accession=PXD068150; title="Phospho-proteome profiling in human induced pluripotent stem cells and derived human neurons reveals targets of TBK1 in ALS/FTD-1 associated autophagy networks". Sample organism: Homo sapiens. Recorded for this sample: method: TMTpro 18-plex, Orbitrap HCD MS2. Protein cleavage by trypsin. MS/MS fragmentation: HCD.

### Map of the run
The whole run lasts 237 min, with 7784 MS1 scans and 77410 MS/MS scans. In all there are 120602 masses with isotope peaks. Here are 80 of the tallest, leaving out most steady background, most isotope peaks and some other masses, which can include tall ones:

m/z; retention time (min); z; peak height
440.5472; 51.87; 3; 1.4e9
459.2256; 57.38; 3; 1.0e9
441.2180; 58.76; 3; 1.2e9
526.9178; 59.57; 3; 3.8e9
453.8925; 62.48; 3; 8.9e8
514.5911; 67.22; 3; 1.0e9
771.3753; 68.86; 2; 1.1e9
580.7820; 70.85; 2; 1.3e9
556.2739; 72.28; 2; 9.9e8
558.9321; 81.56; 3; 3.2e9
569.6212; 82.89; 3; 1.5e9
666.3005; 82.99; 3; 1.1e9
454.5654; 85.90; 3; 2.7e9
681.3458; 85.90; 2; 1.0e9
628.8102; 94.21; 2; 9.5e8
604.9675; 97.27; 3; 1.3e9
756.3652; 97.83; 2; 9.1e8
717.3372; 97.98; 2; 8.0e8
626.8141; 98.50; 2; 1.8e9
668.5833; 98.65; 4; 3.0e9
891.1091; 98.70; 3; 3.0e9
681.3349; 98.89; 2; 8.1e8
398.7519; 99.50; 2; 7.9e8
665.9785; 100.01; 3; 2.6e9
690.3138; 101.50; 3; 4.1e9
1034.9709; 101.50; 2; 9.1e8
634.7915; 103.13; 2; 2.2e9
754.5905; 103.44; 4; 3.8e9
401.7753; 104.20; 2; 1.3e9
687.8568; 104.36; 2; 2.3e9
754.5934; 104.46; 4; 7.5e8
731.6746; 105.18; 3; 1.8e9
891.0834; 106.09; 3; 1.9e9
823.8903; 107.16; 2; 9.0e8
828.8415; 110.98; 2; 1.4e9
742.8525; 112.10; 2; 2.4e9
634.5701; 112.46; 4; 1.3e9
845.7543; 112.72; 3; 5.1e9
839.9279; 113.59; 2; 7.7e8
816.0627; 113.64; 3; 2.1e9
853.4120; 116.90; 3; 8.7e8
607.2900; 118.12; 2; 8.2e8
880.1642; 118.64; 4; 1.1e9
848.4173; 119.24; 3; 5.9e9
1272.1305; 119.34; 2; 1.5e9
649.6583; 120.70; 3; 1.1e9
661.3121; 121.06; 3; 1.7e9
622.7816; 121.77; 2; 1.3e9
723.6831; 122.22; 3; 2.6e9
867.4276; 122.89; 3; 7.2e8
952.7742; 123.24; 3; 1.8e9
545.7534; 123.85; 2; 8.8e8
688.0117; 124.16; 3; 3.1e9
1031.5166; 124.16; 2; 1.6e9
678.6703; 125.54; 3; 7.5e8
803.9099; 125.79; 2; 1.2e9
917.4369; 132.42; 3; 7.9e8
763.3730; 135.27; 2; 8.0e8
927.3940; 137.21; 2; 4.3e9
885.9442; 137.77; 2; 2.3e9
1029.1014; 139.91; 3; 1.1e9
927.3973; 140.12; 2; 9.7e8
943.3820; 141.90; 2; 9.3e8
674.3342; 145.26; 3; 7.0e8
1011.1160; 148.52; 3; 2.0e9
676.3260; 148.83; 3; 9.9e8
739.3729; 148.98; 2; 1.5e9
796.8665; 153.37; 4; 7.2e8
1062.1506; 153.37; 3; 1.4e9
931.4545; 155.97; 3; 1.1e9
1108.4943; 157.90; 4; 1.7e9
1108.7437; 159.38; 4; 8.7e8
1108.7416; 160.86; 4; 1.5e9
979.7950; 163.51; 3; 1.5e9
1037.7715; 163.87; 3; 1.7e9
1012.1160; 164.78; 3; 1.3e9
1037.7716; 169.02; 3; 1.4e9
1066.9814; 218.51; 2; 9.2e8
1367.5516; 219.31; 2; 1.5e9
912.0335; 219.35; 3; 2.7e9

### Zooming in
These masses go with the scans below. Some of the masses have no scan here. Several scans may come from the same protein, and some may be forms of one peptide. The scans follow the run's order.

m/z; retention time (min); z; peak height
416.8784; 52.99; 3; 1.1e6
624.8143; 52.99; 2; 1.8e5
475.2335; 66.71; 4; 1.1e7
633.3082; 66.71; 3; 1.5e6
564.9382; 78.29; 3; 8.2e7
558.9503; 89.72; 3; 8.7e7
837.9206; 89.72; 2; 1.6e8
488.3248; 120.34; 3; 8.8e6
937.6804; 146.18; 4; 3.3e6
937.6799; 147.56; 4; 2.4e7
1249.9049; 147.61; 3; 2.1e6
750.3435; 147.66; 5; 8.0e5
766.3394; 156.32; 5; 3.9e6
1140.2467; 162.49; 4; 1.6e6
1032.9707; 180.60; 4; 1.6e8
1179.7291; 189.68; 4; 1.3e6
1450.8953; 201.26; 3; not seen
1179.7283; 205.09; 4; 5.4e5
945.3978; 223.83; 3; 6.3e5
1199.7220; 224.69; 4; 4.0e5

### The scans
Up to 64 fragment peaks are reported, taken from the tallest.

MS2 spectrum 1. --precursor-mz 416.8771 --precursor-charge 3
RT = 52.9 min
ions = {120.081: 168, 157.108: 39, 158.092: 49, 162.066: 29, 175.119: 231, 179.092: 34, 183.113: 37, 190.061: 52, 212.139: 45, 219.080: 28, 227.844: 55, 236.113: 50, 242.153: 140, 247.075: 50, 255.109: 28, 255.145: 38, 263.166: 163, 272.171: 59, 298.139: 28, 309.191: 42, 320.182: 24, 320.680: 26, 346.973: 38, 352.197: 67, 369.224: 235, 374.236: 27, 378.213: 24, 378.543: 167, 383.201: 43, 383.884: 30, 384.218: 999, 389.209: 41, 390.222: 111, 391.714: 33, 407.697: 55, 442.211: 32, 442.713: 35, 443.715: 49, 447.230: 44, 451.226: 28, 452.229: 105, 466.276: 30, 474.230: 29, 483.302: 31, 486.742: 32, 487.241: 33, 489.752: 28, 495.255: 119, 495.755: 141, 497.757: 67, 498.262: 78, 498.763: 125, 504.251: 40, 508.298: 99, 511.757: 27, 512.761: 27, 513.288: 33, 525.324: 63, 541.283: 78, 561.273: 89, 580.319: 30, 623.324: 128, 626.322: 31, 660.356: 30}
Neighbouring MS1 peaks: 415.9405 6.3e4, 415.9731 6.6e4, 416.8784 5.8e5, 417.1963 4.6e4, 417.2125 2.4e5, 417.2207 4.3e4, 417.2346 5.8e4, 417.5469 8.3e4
Marked peaks:
175.12	y1 +R
272.17	y2 +P
369.22	y3 +P
525.32	y4 +R
263.17	y4^2
320.68	y5^2 +D
389.21	y6^2 +H
157.11	y1-H2O
158.09	y1-NH3
255.15	y2-NH3
352.20	y3-NH3
508.30	y4-NH3
623.32	y5-NH3
626.32	b3-H3PO4
391.71	b4-H3PO4^2
384.22	prec-H3PO4^3
Interpretation: [+304.2071]-S[+79.9663]HDRPPR, 99%
From: Tight junction protein 1 (TJP1, Q07157)

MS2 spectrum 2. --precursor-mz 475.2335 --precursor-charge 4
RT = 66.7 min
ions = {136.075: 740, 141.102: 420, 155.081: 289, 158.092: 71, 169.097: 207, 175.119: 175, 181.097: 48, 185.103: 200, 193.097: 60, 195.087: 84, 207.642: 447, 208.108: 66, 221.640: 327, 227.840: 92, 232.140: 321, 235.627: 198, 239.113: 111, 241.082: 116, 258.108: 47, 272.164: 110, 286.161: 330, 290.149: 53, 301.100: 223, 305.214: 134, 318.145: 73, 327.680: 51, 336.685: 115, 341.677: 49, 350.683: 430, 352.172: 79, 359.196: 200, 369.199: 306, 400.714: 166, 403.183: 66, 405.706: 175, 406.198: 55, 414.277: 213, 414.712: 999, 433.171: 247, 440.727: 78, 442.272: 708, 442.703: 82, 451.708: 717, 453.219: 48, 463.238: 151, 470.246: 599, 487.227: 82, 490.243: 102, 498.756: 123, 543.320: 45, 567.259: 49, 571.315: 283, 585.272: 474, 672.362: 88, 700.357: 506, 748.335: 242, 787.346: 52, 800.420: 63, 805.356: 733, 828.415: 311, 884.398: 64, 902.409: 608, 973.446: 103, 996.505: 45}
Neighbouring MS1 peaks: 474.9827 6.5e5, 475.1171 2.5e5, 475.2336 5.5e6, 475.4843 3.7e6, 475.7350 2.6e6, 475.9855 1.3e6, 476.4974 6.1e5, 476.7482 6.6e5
Marked peaks:
175.12	y1 +R
232.14	y2 +G
369.20	y3 +H
185.10	y3^2
470.25	y4 +T
235.63	y4^2
585.27	y5 +D
748.34	y6 +Y
805.36	y7 +G
403.18	y7^2
902.41	y8 +P
451.71	y8^2
973.45	y9 +A
487.23	y9^2
442.27	b1 +[+304.2071]-H
221.64	b1^2
571.32	b2 +E
286.16	b2^2
700.36	b3 +E
350.68	b3^2
828.42	b4 +Q
414.71	b4^2
463.24	b5^2 +P
996.51	b6 +A
498.76	b6^2
158.09	y1-NH3
352.17	y3-NH3
453.22	y4-NH3
567.26	y5-H2O
787.35	y7-H2O
884.40	y8-H2O
442.70	y8-H2O^2
341.68	b3-H2O^2
405.71	b4-H2O^2
406.20	b4-NH3^2
490.24	b6-NH3^2
414.28	a1
543.32	a2
672.36	a3
800.42	a4
141.10	PA-CO internal
155.08	PG internal
169.10	PA internal
195.09	HG internal
239.11	TH internal
258.11	EQ internal
318.15	PGY internal
433.17	PGYD internal
136.08	immonium Y
305.21	tag ion
Interpretation: [+304.2071]-HEEQPAPGYDTHGR, 99%
From: Tight junction protein 1 (TJP1, Q07157)

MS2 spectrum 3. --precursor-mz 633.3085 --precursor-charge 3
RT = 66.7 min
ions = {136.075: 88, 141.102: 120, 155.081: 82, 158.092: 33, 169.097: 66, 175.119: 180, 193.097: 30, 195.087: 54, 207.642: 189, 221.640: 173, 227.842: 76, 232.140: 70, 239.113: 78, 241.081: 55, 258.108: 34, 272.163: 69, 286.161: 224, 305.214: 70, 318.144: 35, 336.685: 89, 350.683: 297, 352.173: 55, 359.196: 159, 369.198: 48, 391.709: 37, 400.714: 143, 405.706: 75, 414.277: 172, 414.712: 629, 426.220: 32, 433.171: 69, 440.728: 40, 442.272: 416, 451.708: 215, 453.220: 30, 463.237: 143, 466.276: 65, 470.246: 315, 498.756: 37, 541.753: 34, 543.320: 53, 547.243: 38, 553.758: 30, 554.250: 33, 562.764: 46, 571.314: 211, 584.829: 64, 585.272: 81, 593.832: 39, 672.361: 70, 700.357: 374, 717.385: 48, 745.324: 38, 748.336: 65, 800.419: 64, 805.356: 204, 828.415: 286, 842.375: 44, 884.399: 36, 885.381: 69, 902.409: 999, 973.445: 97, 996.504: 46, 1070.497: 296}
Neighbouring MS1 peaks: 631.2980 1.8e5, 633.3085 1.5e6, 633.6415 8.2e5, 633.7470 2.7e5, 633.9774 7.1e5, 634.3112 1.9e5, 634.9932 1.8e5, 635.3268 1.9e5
Same neutral mass as scan 2, in a different charge state and at about the same time. Shared peaks include scan 2's y3, y4, y5, y6, y7, y8, y8^2 and y9.
Marked peaks:
175.12	y1 +R
232.14	y2 +G
369.20	y3 +H
470.25	y4 +T
585.27	y5 +D
748.34	y6 +Y
805.36	y7 +G
902.41	y8 +P
451.71	y8^2
973.45	y9 +A
1070.50	y10 +P
442.27	b1 +[+304.2071]-H
221.64	b1^2
571.31	b2 +E
286.16	b2^2
700.36	b3 +E
350.68	b3^2
828.42	b4 +Q
414.71	b4^2
463.24	b5^2 +P
996.50	b6 +A
498.76	b6^2
158.09	y1-NH3
352.17	y3-NH3
453.22	y4-NH3
884.40	y8-H2O
885.38	y8-NH3
405.71	b4-H2O^2
414.28	a1
543.32	a2
672.36	a3
800.42	a4
141.10	PA-CO internal
155.08	PG internal
169.10	PA internal
195.09	HG internal
239.11	TH internal
258.11	EQ internal
318.14	PGY internal
433.17	PGYD internal
136.08	immonium Y
305.21	tag ion
Interpretation: [+304.2071]-HEEQPAPGYDTHGR, 99%
From: Tight junction protein 1 (TJP1, Q07157)

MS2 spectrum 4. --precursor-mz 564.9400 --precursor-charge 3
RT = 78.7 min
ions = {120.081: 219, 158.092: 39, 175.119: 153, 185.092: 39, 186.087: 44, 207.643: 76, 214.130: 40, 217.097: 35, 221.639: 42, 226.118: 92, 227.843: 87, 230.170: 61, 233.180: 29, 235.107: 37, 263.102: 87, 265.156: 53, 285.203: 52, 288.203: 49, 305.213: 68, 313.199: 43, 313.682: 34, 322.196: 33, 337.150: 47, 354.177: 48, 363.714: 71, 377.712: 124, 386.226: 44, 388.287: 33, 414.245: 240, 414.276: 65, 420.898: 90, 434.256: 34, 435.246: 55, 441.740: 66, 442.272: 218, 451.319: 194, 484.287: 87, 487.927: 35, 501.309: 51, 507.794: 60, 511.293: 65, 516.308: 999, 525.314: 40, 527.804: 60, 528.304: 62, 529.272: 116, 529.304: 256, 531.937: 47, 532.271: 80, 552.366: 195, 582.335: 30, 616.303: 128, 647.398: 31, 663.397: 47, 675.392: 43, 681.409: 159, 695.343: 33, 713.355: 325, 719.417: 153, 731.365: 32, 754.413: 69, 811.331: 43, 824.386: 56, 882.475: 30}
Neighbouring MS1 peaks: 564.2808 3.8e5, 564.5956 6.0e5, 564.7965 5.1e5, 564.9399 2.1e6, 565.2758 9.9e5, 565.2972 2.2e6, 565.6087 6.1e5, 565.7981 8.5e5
Marked peaks:
175.12	y1 +R
288.20	y2 +L
811.33	y7
442.27	b1 +[+304.2071]-H
221.64	b1^2
529.30	b2 +S
265.16	b2^2
313.68	b3^2 +P
754.41	b4 +Q
377.71	b4^2
882.48	b5 +Q
441.74	b5^2
158.09	y1-NH3
414.25	y4-H2O
529.27	y5-H2O
616.30	y6-H3PO4
713.36	y7-H3PO4
511.29	b2-H2O
414.28	a1
501.31	a2
354.18	PQQ internal
305.21	tag ion
Interpretation: [+304.2071]-HSPQQPS[+79.9663]N[+0.9840]GSLR, 40%
From: Tight junction protein 1 (TJP1, Q07157), if the peptide is right

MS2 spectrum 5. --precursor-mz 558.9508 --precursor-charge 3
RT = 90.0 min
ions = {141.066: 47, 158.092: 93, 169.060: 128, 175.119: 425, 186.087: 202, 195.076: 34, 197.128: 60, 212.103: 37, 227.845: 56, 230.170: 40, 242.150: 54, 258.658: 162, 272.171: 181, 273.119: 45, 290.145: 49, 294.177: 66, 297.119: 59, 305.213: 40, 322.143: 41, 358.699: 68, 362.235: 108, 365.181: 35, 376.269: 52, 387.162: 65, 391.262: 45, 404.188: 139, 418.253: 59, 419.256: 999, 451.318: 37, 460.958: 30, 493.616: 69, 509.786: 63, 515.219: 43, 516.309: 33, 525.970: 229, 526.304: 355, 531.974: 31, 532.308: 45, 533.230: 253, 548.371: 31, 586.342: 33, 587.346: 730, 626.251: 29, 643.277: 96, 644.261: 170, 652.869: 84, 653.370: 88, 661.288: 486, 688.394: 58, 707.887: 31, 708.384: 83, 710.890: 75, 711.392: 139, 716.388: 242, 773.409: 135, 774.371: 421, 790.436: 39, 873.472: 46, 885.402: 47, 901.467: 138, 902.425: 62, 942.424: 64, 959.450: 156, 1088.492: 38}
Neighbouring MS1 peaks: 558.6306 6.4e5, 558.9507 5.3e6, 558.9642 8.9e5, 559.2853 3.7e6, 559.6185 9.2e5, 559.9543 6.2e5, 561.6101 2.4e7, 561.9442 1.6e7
Marked peaks:
175.12	y1 +R
290.15	y2 +D
404.19	y3 +N
533.23	y4 +E
661.29	y5 +Q
774.37	y6 +L
902.43	y7 +Q
959.45	y8 +G
1088.49	y9 +E
362.24	b1 +[+304.2071]-G
419.26	b2 +G
516.31	b3 +P
587.35	b4 +A
716.39	b5 +E
773.41	b6 +G
901.47	b7 +Q
158.09	y1-NH3
273.12	y2-NH3
387.16	y3-NH3
515.22	y4-H2O
643.28	y5-H2O
644.26	y5-NH3
322.14	y5-H2O^2
885.40	y7-NH3
942.42	y8-NH3
391.26	a2
688.39	a5
873.47	a7
186.09	GQ internal
242.15	QL internal
305.21	tag ion
Interpretation: [+304.2071]-GGPAEGQLQENDR, 99%
From: Tight junction protein 1 (TJP1, Q07157)

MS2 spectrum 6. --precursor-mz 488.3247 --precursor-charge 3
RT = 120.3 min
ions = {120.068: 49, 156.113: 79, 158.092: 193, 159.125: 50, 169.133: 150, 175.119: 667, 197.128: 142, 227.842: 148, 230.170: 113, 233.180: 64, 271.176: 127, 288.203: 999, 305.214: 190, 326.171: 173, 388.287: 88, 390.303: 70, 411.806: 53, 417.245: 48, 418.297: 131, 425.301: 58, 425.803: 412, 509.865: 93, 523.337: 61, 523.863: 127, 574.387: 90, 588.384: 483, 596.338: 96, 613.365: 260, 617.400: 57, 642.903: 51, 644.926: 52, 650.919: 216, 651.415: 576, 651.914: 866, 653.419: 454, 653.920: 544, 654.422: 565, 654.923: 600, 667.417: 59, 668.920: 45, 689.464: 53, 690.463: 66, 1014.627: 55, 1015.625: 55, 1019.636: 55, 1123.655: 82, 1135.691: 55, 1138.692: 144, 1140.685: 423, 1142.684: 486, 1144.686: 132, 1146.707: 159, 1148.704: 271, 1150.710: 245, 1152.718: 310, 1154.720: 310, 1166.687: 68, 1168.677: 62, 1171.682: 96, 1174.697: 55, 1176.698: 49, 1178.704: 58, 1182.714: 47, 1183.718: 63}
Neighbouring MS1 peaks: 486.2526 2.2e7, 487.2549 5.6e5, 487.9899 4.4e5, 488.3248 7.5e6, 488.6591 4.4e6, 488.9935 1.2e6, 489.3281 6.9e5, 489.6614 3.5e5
Marked peaks:
175.12	y1 +R
288.20	y2 +L
417.25	y3 +E
613.37	y5 +PV
523.34	y6^2 +K[+304.2071]
418.30	b1 +[+304.2071]-L
425.80	b2^2 +K[+304.2071]
523.86	b4^2 +PV
588.38	b5^2 +E
644.93	b6^2 +L
158.09	y1-NH3
271.18	y2-NH3
596.34	y5-NH3
390.30	a1
326.17	PVE internal
305.21	tag ion
Interpretation: [+304.2071]-LK[+304.2071]PVELR, 98%
From: Tight junction protein 1 (TJP1, Q07157) (or a close relative)

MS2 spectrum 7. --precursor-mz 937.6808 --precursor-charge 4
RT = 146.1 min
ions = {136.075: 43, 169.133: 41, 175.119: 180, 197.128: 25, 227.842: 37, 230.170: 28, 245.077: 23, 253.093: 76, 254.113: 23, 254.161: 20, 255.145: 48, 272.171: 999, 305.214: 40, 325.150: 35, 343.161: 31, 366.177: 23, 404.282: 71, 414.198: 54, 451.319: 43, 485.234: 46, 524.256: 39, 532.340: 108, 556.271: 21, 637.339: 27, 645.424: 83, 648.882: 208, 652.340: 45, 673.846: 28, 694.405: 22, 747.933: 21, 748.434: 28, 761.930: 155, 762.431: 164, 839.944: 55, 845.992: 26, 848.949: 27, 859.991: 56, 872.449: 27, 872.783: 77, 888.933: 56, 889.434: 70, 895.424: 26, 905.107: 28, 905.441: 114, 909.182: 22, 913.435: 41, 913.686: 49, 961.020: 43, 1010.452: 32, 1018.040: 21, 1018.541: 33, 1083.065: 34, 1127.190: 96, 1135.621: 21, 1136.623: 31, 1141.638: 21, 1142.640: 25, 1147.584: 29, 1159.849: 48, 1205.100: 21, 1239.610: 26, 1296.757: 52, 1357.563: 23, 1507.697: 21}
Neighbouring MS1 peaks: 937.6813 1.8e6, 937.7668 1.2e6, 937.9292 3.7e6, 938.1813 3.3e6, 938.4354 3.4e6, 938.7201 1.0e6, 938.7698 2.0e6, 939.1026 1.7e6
Marked peaks:
175.12	y1 +R
272.17	y2 +P
524.26	y4 +HD
637.34	y5 +I
895.42	y7 +EE
1010.45	y8 +D
404.28	b1 +[+304.2071]-V
532.34	b2 +Q
645.42	b3 +I
1296.76	b9
648.88	b9^2
761.93	b11^2 +PE
859.99	b13^2 +PV
961.02	b15^2 +SD
1018.04	b16^2 +N
254.16	y2-H2O
255.15	y2-NH3
1357.56	y11-H3PO4
169.13	PV-CO internal
197.13	PV internal
245.08	ED internal
253.09	HD internal
366.18	IHD internal
652.34	PVSRPD internal
136.08	immonium Y
305.21	tag ion
762.43	b11^2 isotope
1018.54	b16^2 isotope
Interpretation: [+304.2071]-VQIPVSRPDPEPVSDNEEDS[+79.9663]YDEEIHDPR, 90%; else [+304.2071]-VQIPVSRPDPEPVSDNEEDSY[+79.9663]DEEIHDPR, 5%
The doubt is over which residue is modified.
From: Tight junction protein 1 (TJP1, Q07157)

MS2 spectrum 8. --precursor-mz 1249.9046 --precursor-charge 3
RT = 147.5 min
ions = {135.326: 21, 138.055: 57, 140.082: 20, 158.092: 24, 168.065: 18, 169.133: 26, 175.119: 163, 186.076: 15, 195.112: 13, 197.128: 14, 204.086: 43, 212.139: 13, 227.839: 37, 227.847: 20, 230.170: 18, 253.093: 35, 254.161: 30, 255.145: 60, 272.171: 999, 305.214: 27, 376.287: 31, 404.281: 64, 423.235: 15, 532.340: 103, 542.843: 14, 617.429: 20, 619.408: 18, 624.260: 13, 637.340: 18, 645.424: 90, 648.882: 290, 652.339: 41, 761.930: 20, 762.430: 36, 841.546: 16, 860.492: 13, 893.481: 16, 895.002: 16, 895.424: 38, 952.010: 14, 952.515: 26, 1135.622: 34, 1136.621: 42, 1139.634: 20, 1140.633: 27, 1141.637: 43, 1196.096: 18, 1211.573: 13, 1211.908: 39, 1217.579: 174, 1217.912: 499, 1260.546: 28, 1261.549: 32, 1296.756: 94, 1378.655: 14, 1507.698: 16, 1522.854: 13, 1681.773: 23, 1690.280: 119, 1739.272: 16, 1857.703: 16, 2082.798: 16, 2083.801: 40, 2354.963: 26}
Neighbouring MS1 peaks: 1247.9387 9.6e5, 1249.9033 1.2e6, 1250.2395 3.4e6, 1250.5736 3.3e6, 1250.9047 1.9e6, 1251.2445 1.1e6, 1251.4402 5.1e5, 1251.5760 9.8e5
Same neutral mass as scan 7, in a different charge state. A modification may sit on another residue here, which would move the fragments between the two sites. The peaks in common include scan 7's b3, b9, b9^2, b11^2, y1, y2, y5 and y7.
Marked peaks:
175.12	y1 +R
272.17	y2 +P
637.34	y5 +IHD
895.42	y7 +EE
1260.55	y10 +SYD
404.28	b1 +[+304.2071]-V
532.34	b2 +Q
645.42	b3 +I
841.55	b5 +PV
542.84	b7^2 +SR
1296.76	b9 +PD
648.88	b9^2
1522.85	b11 +PE
761.93	b11^2
158.09	y1-NH3
254.16	y2-H2O
255.15	y2-NH3
952.01	b15-H3PO4^2
376.29	a1
617.43	a3
169.13	PV-CO internal
197.13	PV internal
253.09	HD internal
652.34	PVSRPD internal
305.21	tag ion
762.43	b11^2 isotope
952.52	b15-H3PO4^2 isotope
1261.55	y10 isotope
Interpretation: [+304.2071]-VQIPVSRPDPEPVS[+79.9663]DNEEDSYDEEIHDPR, 90%
From: Tight junction protein 1 (TJP1, Q07157)

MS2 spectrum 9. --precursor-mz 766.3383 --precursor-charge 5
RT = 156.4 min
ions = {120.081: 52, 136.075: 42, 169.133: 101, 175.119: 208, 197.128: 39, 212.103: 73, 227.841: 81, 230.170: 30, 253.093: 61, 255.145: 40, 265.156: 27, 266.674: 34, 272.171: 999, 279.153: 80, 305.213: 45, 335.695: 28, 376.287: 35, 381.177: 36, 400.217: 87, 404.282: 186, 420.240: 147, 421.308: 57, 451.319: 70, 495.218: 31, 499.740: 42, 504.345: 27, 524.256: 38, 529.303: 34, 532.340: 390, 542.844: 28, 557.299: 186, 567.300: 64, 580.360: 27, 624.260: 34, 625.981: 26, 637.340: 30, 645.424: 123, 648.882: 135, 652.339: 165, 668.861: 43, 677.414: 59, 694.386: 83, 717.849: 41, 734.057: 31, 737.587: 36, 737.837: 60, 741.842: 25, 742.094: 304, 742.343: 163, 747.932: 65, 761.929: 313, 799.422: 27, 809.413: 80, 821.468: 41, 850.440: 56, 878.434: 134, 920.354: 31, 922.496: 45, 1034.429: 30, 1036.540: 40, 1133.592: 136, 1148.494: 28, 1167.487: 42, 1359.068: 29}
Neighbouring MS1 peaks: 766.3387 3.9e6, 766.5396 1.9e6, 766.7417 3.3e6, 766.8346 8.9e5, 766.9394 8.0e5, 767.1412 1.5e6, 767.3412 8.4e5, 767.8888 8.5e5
Marked peaks:
175.12	y1 +R
272.17	y2 +P
524.26	y4 +HD
637.34	y5 +I
404.28	b1 +[+304.2071]-V
532.34	b2 +Q
645.42	b3 +I
542.84	b7^2
648.88	b9^2 +PD
761.93	b11^2 +PE
255.15	y2-NH3
376.29	a1
504.35	a2
169.13	PV-CO internal
197.13	PV internal
253.09	HD internal
495.22	EIHD internal
652.34	PVSRPD internal
136.08	immonium Y
305.21	tag ion
Interpretation: [+304.2071]-VQIPVSRPDPEPVS[+79.9663]DNEEDS[+79.9663]YDEEIHDPR, 35%; else [+304.2071]-VQIPVSRPDPEPVSDNEEDS[+79.9663]Y[+79.9663]DEEIHDPR, 30%; else [+304.2071]-VQIPVSRPDPEPVS[+79.9663]DNEEDSY[+79.9663]DEEIHDPR, 25%
The doubt is over which residue is modified.
From: Tight junction protein 1 (TJP1, Q07157)

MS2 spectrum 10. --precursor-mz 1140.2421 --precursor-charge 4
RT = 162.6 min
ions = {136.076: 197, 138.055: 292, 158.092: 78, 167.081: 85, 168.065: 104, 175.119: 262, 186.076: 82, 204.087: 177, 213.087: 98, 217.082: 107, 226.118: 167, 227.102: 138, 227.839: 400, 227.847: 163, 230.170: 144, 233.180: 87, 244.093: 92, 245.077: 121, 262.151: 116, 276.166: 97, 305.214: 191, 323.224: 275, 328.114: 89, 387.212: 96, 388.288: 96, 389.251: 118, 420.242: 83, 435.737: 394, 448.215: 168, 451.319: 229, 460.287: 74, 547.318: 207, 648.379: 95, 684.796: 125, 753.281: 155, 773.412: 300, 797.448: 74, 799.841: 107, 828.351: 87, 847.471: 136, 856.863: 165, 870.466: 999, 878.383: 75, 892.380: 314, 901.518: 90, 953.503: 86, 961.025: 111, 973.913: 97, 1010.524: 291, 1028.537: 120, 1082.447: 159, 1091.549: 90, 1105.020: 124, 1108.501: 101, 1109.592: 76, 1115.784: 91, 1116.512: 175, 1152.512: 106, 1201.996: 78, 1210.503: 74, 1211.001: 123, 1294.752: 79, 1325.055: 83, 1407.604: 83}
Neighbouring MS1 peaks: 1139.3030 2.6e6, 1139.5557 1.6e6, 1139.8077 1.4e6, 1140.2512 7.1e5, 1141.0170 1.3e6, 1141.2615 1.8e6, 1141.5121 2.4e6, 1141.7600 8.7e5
Marked peaks:
175.12	y1 +R
276.17	y2 +T
389.25	y3 +I
460.29	y4 +A
547.32	y5 +S
773.41	y7 +PE
387.21	y7^2
870.47	y8 +P
435.74	y8^2
1108.50	y10 +GT[+79.9663]
1152.51	b7
684.80	b9^2 +TD
799.84	b11^2 +TE
828.35	b12^2 +G
856.86	b13^2 +G
892.38	b14^2 +A
973.91	b15^2 +Y
1210.50	b19^2
158.09	y1-NH3
953.50	y9-H3PO4
1010.52	y10-H3PO4
1109.59	y11-H3PO4
1202.00	b19-NH3^2
217.08	DT internal
227.10	PE internal
244.09	DQ internal
245.08	ED internal
136.08	immonium Y
305.21	tag ion
1211.00	b19^2 isotope
Interpretation: [+304.2071]-HTSDYEDTDTEGGAYTDQELDETLN[+0.9840]DEVGT[+79.9663]PPESAITR at M+1, 45%; else [+304.2071]-HTSDYEDTDTEGGAYTDQ[+0.9840]ELDETLNDEVGT[+79.9663]PPESAITR at M+1, 25%; else [+304.2071]-HTSDYEDTDTEGGAYTDQELDETLNDEVGT[+79.9663]PPESAITR at M+2, 20%
The extra dalton could be deamidation or an isotope peak.
From: Tight junction protein 1 (TJP1, Q07157)

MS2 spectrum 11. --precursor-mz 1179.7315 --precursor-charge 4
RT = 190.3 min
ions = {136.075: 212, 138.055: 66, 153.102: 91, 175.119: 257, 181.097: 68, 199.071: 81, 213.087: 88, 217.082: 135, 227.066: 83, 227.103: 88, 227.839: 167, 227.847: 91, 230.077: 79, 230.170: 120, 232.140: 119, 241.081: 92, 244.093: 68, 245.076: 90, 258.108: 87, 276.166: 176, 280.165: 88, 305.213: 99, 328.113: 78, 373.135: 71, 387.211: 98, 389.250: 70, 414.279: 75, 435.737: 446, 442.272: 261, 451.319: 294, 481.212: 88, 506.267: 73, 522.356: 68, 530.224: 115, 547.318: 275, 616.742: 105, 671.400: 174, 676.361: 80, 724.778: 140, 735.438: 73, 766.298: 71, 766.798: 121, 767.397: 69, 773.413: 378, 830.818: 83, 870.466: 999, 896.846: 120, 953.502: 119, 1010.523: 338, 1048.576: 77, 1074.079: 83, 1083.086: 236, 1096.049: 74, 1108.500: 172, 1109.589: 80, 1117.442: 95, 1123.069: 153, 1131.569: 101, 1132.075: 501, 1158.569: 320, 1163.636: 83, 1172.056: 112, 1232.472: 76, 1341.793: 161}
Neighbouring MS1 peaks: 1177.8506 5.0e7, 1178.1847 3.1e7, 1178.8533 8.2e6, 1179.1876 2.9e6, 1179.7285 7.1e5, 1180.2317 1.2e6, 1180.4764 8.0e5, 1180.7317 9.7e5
Marked peaks:
175.12	y1 +R
276.17	y2 +T
389.25	y3 +I
547.32	y5 +SA
676.36	y6 +E
773.41	y7 +P
387.21	y7^2
870.47	y8 +P
435.74	y8^2
1108.50	y10 +GT[+79.9663]
442.27	b1 +[+304.2071]-H
1117.44	b6
1232.47	b7 +D
616.74	b7^2
724.78	b9^2 +TD
953.50	y9-H3PO4
1010.52	y10-H3PO4
1109.59	y11-H3PO4
766.30	b10-H3PO4^2
830.82	b11-H3PO4^2
414.28	a1
199.07	DT-H2O internal
217.08	DT internal
227.07	ED-H2O internal
227.10	PE internal
230.08	ND internal
244.09	DQ internal
245.08	ED internal
258.11	QE internal
373.14	DQE internal
136.08	immonium Y
305.21	tag ion
766.80	b10-H3PO4^2 isotope
Interpretation: [+304.2071]-HTS[+79.9663]DYEDTDT[+79.9663]EGGAYTDQELDETLNDEVGT[+79.9663]PPESAITR, 50%; else [+304.2071]-HTS[+79.9663]DYEDT[+79.9663]DTEGGAYTDQELDETLNDEVGT[+79.9663]PPESAITR, 10%; else [+304.2071]-HTSDY[+79.9663]EDTDTEGGAY[+79.9663]TDQELDETLNDEVGT[+79.9663]PPESAITR, 10%; else [+304.2071]-HTS[+79.9663]DYEDTDTEGGAYT[+79.9663]DQELDETLNDEVGT[+79.9663]PPESAITR, 5%
The doubt is over which residue is modified.
From: Tight junction protein 1 (TJP1, Q07157), if the peptide is right

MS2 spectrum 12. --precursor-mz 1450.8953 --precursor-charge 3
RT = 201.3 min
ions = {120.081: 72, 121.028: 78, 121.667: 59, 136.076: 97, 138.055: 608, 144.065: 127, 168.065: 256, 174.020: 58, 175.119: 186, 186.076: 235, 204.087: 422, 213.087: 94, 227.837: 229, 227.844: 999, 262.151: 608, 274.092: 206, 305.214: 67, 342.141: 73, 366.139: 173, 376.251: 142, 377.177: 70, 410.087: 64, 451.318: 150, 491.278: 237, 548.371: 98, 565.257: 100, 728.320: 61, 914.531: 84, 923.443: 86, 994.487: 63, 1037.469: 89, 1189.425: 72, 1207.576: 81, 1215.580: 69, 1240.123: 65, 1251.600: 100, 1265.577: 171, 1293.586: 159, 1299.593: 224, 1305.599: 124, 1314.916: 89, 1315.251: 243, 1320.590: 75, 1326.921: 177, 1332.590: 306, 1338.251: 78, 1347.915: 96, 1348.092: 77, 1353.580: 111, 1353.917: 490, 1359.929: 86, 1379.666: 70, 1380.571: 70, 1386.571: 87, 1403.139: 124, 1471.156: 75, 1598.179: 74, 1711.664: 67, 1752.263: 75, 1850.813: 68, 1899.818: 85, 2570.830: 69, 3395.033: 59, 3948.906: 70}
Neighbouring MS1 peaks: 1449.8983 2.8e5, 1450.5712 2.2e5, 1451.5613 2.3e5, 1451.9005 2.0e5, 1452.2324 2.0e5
Marked peaks:
175.12	y1 +R
262.15	y2 +S
377.18	y3 +D
565.26	y5 +ST
728.32	y6 +Y
376.25	b1 +[+304.2071]-A
491.28	b2 +D
1037.47	b8
1265.58	b10 +LD
1299.59	b21-H3PO4^2
136.08	immonium Y
305.21	tag ion
Interpretation: [+304.2071]-ADGATSDDLDLHDDRLS[+79.9663]YLS[+79.9663]APGS[+79.9663]EYS[+79.9663]M[+15.9949]YSTDSR, 35%; else [+304.2071]-ADGATSDDLDLHDDRLS[+79.9663]YLS[+79.9663]APGS[+79.9663]EY[+79.9663]SM[+15.9949]YSTDSR, 15%; else [+304.2071]-ADGATSDDLDLHDDRLS[+79.9663]Y[+79.9663]LSAPGS[+79.9663]EYS[+79.9663]M[+15.9949]YSTDSR, 15%; else [+304.2071]-ADGATSDDLDLHDDRLSY[+79.9663]LS[+79.9663]APGS[+79.9663]EYS[+79.9663]M[+15.9949]YSTDSR, 10%
The doubt is over which residue is modified.
From: Tight junction protein 1 (TJP1, Q07157), if the peptide is right

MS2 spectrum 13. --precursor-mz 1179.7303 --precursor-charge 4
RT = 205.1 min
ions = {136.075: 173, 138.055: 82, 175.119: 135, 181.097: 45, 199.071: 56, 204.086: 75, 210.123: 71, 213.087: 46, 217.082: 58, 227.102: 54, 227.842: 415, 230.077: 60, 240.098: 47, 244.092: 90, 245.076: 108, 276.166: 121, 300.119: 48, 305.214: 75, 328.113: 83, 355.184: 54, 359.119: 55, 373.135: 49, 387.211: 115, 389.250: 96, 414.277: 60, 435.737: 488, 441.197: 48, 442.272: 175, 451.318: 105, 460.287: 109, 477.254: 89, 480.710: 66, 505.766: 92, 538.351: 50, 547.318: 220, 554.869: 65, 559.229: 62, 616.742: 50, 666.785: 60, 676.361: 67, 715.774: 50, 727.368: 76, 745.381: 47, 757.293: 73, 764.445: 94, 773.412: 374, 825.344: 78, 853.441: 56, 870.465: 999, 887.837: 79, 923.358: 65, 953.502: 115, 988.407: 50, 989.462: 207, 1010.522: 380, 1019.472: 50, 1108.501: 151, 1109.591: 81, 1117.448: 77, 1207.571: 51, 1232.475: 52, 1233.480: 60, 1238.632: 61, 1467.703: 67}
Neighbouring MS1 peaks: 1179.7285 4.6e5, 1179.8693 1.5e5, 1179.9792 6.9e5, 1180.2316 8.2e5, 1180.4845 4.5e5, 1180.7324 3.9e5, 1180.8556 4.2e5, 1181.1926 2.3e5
Marked peaks:
175.12	y1 +R
276.17	y2 +T
389.25	y3 +I
460.29	y4 +A
547.32	y5 +S
676.36	y6 +E
773.41	y7 +P
387.21	y7^2
870.47	y8 +P
435.74	y8^2
1108.50	y10 +GT[+79.9663]
1207.57	y11 +V
442.27	b1 +[+304.2071]-H
825.34	b4 +TS[+79.9663]D
988.41	b5 +Y
1117.45	b6 +E
559.23	b6^2
1232.48	b7 +D
616.74	b7^2
853.44	y8-NH3
953.50	y9-H3PO4
477.25	y9-H3PO4^2
1010.52	y10-H3PO4
505.77	y10-H3PO4^2
1109.59	y11-H3PO4
1238.63	y12-H3PO4
1467.70	y14-H3PO4
727.37	b4-H3PO4
1019.47	b6-H3PO4
715.77	b9-H3PO4^2
887.84	b13-H3PO4^2
923.36	b14-H3PO4^2
414.28	a1
199.07	DT-H2O internal
217.08	DT internal
227.10	PE internal
230.08	ND internal
244.09	DQ internal
245.08	ED internal
359.12	NDE internal
373.14	DQE internal
136.08	immonium Y
305.21	tag ion
1233.48	b7 isotope
Interpretation: [+304.2071]-HTS[+79.9663]DYEDT[+79.9663]DTEGGAYTDQELDETLNDEVGT[+79.9663]PPESAITR, 55%; else [+304.2071]-HT[+79.9663]SDYEDT[+79.9663]DTEGGAYTDQELDETLNDEVGT[+79.9663]PPESAITR, 25%; else [+304.2071]-HTSDY[+79.9663]EDT[+79.9663]DTEGGAYTDQELDETLNDEVGT[+79.9663]PPESAITR, 10%
The doubt is over which residue is modified.
From: Tight junction protein 1 (TJP1, Q07157)

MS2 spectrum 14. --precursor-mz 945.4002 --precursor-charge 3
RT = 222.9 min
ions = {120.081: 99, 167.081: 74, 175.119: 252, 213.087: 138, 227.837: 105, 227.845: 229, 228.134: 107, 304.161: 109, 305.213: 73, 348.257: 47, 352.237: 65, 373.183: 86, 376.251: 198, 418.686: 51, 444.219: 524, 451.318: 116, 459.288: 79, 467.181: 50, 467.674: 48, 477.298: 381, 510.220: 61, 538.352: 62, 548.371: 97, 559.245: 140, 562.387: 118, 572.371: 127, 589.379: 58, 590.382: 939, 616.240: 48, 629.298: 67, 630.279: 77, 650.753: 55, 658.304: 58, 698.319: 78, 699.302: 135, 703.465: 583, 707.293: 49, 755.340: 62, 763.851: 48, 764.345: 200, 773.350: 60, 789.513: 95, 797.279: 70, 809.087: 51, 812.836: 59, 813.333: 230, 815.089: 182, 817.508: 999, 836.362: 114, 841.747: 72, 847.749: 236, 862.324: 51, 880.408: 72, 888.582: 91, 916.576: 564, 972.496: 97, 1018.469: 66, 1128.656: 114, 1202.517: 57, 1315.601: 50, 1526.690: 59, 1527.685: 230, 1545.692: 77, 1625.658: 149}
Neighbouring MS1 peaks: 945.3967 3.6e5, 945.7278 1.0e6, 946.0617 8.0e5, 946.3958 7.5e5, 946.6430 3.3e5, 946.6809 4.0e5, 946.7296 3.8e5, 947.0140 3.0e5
Marked peaks:
175.12	y1 +R
304.16	y2 +E
376.25	b1 +[+304.2071]-A
477.30	b2 +T
590.38	b3 +L
703.47	b4 +L
817.51	b5 +N
916.58	b6 +V
1128.66	b8 +PD
373.18	y3-H3PO4
444.22	y4-H3PO4
629.30	y6-H3PO4
467.18	y8-H3PO4^2
459.29	b2-H2O
572.37	b3-H2O
348.26	a1
562.39	a3
789.51	a5
888.58	a6
213.09	PD internal
228.13	LN internal
305.21	tag ion
Interpretation: [+304.2071]-ATLLNVPDLS[+79.9663]DS[+79.9663]IHS[+79.9663]ANAS[+79.9663]ER, 80%
From: Tight junction protein 1 (TJP1, Q07157), if the peptide is right

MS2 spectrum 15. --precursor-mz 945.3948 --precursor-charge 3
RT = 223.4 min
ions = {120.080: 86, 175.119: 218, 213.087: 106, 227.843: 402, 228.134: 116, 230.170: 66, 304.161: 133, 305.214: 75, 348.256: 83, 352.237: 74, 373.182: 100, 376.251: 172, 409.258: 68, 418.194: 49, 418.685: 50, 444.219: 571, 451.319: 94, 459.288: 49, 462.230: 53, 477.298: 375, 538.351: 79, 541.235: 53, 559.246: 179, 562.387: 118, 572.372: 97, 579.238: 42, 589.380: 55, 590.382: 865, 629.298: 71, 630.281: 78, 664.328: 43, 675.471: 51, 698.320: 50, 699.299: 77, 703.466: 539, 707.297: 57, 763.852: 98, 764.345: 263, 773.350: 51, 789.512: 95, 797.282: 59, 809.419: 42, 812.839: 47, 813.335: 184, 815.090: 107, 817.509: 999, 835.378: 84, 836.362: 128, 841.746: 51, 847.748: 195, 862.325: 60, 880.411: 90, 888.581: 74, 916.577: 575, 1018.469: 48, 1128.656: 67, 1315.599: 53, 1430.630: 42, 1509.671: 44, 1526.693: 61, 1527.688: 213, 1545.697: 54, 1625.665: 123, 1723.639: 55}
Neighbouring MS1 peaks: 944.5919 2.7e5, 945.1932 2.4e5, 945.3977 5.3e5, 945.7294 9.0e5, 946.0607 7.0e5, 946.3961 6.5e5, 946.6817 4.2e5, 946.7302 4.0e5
Marked peaks:
175.12	y1 +R
304.16	y2 +E
376.25	b1 +[+304.2071]-A
477.30	b2 +T
590.38	b3 +L
703.47	b4 +L
817.51	b5 +N
916.58	b6 +V
1128.66	b8 +PD
373.18	y3-H3PO4
444.22	y4-H3PO4
629.30	y6-H3PO4
459.29	b2-H2O
572.37	b3-H2O
348.26	a1
562.39	a3
675.47	a4
789.51	a5
888.58	a6
213.09	PD internal
228.13	LN internal
305.21	tag ion
Interpretation: [+304.2071]-ATLLNVPDLS[+79.9663]DS[+79.9663]IHS[+79.9663]ANAS[+79.9663]ER, 60%
From: Tight junction protein 1 (TJP1, Q07157), if the peptide is right

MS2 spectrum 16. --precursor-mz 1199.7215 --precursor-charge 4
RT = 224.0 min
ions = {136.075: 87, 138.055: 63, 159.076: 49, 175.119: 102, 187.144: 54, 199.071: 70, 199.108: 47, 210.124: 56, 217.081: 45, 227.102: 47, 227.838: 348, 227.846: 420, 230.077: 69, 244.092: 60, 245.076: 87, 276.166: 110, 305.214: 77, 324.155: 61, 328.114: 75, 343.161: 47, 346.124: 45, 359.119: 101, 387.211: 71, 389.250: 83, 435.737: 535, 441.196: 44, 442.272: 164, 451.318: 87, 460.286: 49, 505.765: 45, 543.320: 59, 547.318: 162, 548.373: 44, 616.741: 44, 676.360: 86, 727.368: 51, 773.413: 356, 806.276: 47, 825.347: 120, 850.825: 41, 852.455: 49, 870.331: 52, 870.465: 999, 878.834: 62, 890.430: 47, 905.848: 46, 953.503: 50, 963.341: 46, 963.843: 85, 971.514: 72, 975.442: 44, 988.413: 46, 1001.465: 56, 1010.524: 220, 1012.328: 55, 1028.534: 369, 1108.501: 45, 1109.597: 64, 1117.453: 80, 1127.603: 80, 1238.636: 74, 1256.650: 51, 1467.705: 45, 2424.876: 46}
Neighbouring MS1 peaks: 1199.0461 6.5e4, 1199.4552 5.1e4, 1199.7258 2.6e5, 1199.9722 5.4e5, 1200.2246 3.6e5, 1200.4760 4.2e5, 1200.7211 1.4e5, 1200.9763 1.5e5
Marked peaks:
175.12	y1 +R
276.17	y2 +T
389.25	y3 +I
460.29	y4 +A
547.32	y5 +S
676.36	y6 +E
773.41	y7 +P
387.21	y7^2
870.47	y8 +P
435.74	y8^2
1108.50	y10 +GT[+79.9663]
442.27	b1 +[+304.2071]-H
543.32	b2 +T
825.35	b4 +S[+79.9663]D
988.41	b5 +Y
1117.45	b6 +E
616.74	b7^2 +D
1012.33	b14^2
852.46	y8-H2O
953.50	y9-H3PO4
1010.52	y10-H3PO4
505.77	y10-H3PO4^2
1109.60	y11-H3PO4
1238.64	y12-H3PO4
1467.71	y14-H3PO4
727.37	b4-H3PO4
890.43	b5-H3PO4
806.28	b10-H3PO4^2
963.34	b14-H3PO4^2
159.08	SA internal
199.07	TD-H2O internal
199.11	PE-CO internal
217.08	TD internal
227.10	PE internal
230.08	ND internal
244.09	DQ internal
245.08	ED internal
324.16	PPE internal
328.11	DET-H2O internal
343.16	LND internal
346.12	DET internal
359.12	NDE internal
136.08	immonium Y
305.21	tag ion
963.84	b14-H3PO4^2 isotope
Interpretation: [+304.2071]-HTS[+79.9663]DYEDT[+79.9663]DT[+79.9663]EGGAYTDQELDETLNDEVGT[+79.9663]PPESAITR, 40%; else [+304.2071]-HTS[+79.9663]DYEDT[+79.9663]DT[+79.9663]EGGAYTDQELDET[+79.9663]LNDEVGTPPESAITR, 25%; else [+304.2071]-HTS[+79.9663]DYEDT[+79.9663]DT[+79.9663]EGGAY[+79.9663]TDQELDETLNDEVGTPPESAITR, 15%; else [+304.2071]-HTS[+79.9663]DYEDT[+79.9663]DT[+79.9663]EGGAYT[+79.9663]DQELDETLNDEVGTPPESAITR, 15%
The doubt is over which residue is modified.
From: Tight junction protein 1 (TJP1, Q07157)

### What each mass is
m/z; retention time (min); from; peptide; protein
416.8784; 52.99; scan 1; [+304.2071]-S[+79.9663]HDRPPR; TJP1
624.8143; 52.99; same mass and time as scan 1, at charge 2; [+304.2071]-S[+79.9663]HDRPPR; TJP1
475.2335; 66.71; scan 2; [+304.2071]-HEEQPAPGYDTHGR; TJP1
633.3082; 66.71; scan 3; [+304.2071]-HEEQPAPGYDTHGR; TJP1
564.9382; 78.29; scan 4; [+304.2071]-HSPQQPS[+79.9663]N[+0.9840]GSLR (only a guess); TJP1, if the peptide is right
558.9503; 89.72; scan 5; [+304.2071]-GGPAEGQLQENDR; TJP1
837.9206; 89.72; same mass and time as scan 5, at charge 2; [+304.2071]-GGPAEGQLQENDR; TJP1
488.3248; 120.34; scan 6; [+304.2071]-LK[+304.2071]PVELR; TJP1 (or a close relative)
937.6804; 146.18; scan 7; [+304.2071]-VQIPVSRPDPEPVSDNEEDS[+79.9663]YDEEIHDPR (site uncertain); TJP1
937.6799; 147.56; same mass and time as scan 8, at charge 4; [+304.2071]-VQIPVSRPDPEPVS[+79.9663]DNEEDSYDEEIHDPR; TJP1
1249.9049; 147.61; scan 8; [+304.2071]-VQIPVSRPDPEPVS[+79.9663]DNEEDSYDEEIHDPR; TJP1
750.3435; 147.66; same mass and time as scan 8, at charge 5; [+304.2071]-VQIPVSRPDPEPVS[+79.9663]DNEEDSYDEEIHDPR; TJP1
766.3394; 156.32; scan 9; [+304.2071]-VQIPVSRPDPEPVS[+79.9663]DNEEDS[+79.9663]YDEEIHDPR (site uncertain); TJP1
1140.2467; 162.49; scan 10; [+304.2071]-HTSDYEDTDTEGGAYTDQELDETLN[+0.9840]DEVGT[+79.9663]PPESAITR at M+1 (uncertain); TJP1
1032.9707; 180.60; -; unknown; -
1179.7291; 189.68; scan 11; [+304.2071]-HTS[+79.9663]DYEDTDT[+79.9663]EGGAYTDQELDETLNDEVGT[+79.9663]PPESAITR (uncertain); TJP1, if the peptide is right
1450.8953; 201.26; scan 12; [+304.2071]-ADGATSDDLDLHDDRLS[+79.9663]YLS[+79.9663]APGS[+79.9663]EYS[+79.9663]M[+15.9949]YSTDSR (only a guess); TJP1, if the peptide is right
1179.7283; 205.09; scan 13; [+304.2071]-HTS[+79.9663]DYEDT[+79.9663]DTEGGAYTDQELDETLNDEVGT[+79.9663]PPESAITR (site uncertain); TJP1
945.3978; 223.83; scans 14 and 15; [+304.2071]-ATLLNVPDLS[+79.9663]DS[+79.9663]IHS[+79.9663]ANAS[+79.9663]ER (uncertain); TJP1, if the peptide is right
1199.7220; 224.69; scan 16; [+304.2071]-HTS[+79.9663]DYEDT[+79.9663]DT[+79.9663]EGGAYTDQELDETLNDEVGT[+79.9663]PPESAITR (site uncertain); TJP1

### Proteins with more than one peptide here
- Scans 1, 2, 3, 5, 6, 7, 8, 9, 10, 13 and 16: 6 peptides of Tight junction protein 1 (TJP1, Q07157). These scans cover residues 62-74, 112-140, 303-309, 839-876, 1157-1170 and 1708-1714 of its 1748 residues. 1 of the peptides could also come from a close relative. Scans 4, 11, 12, 14 and 15 may belong here too.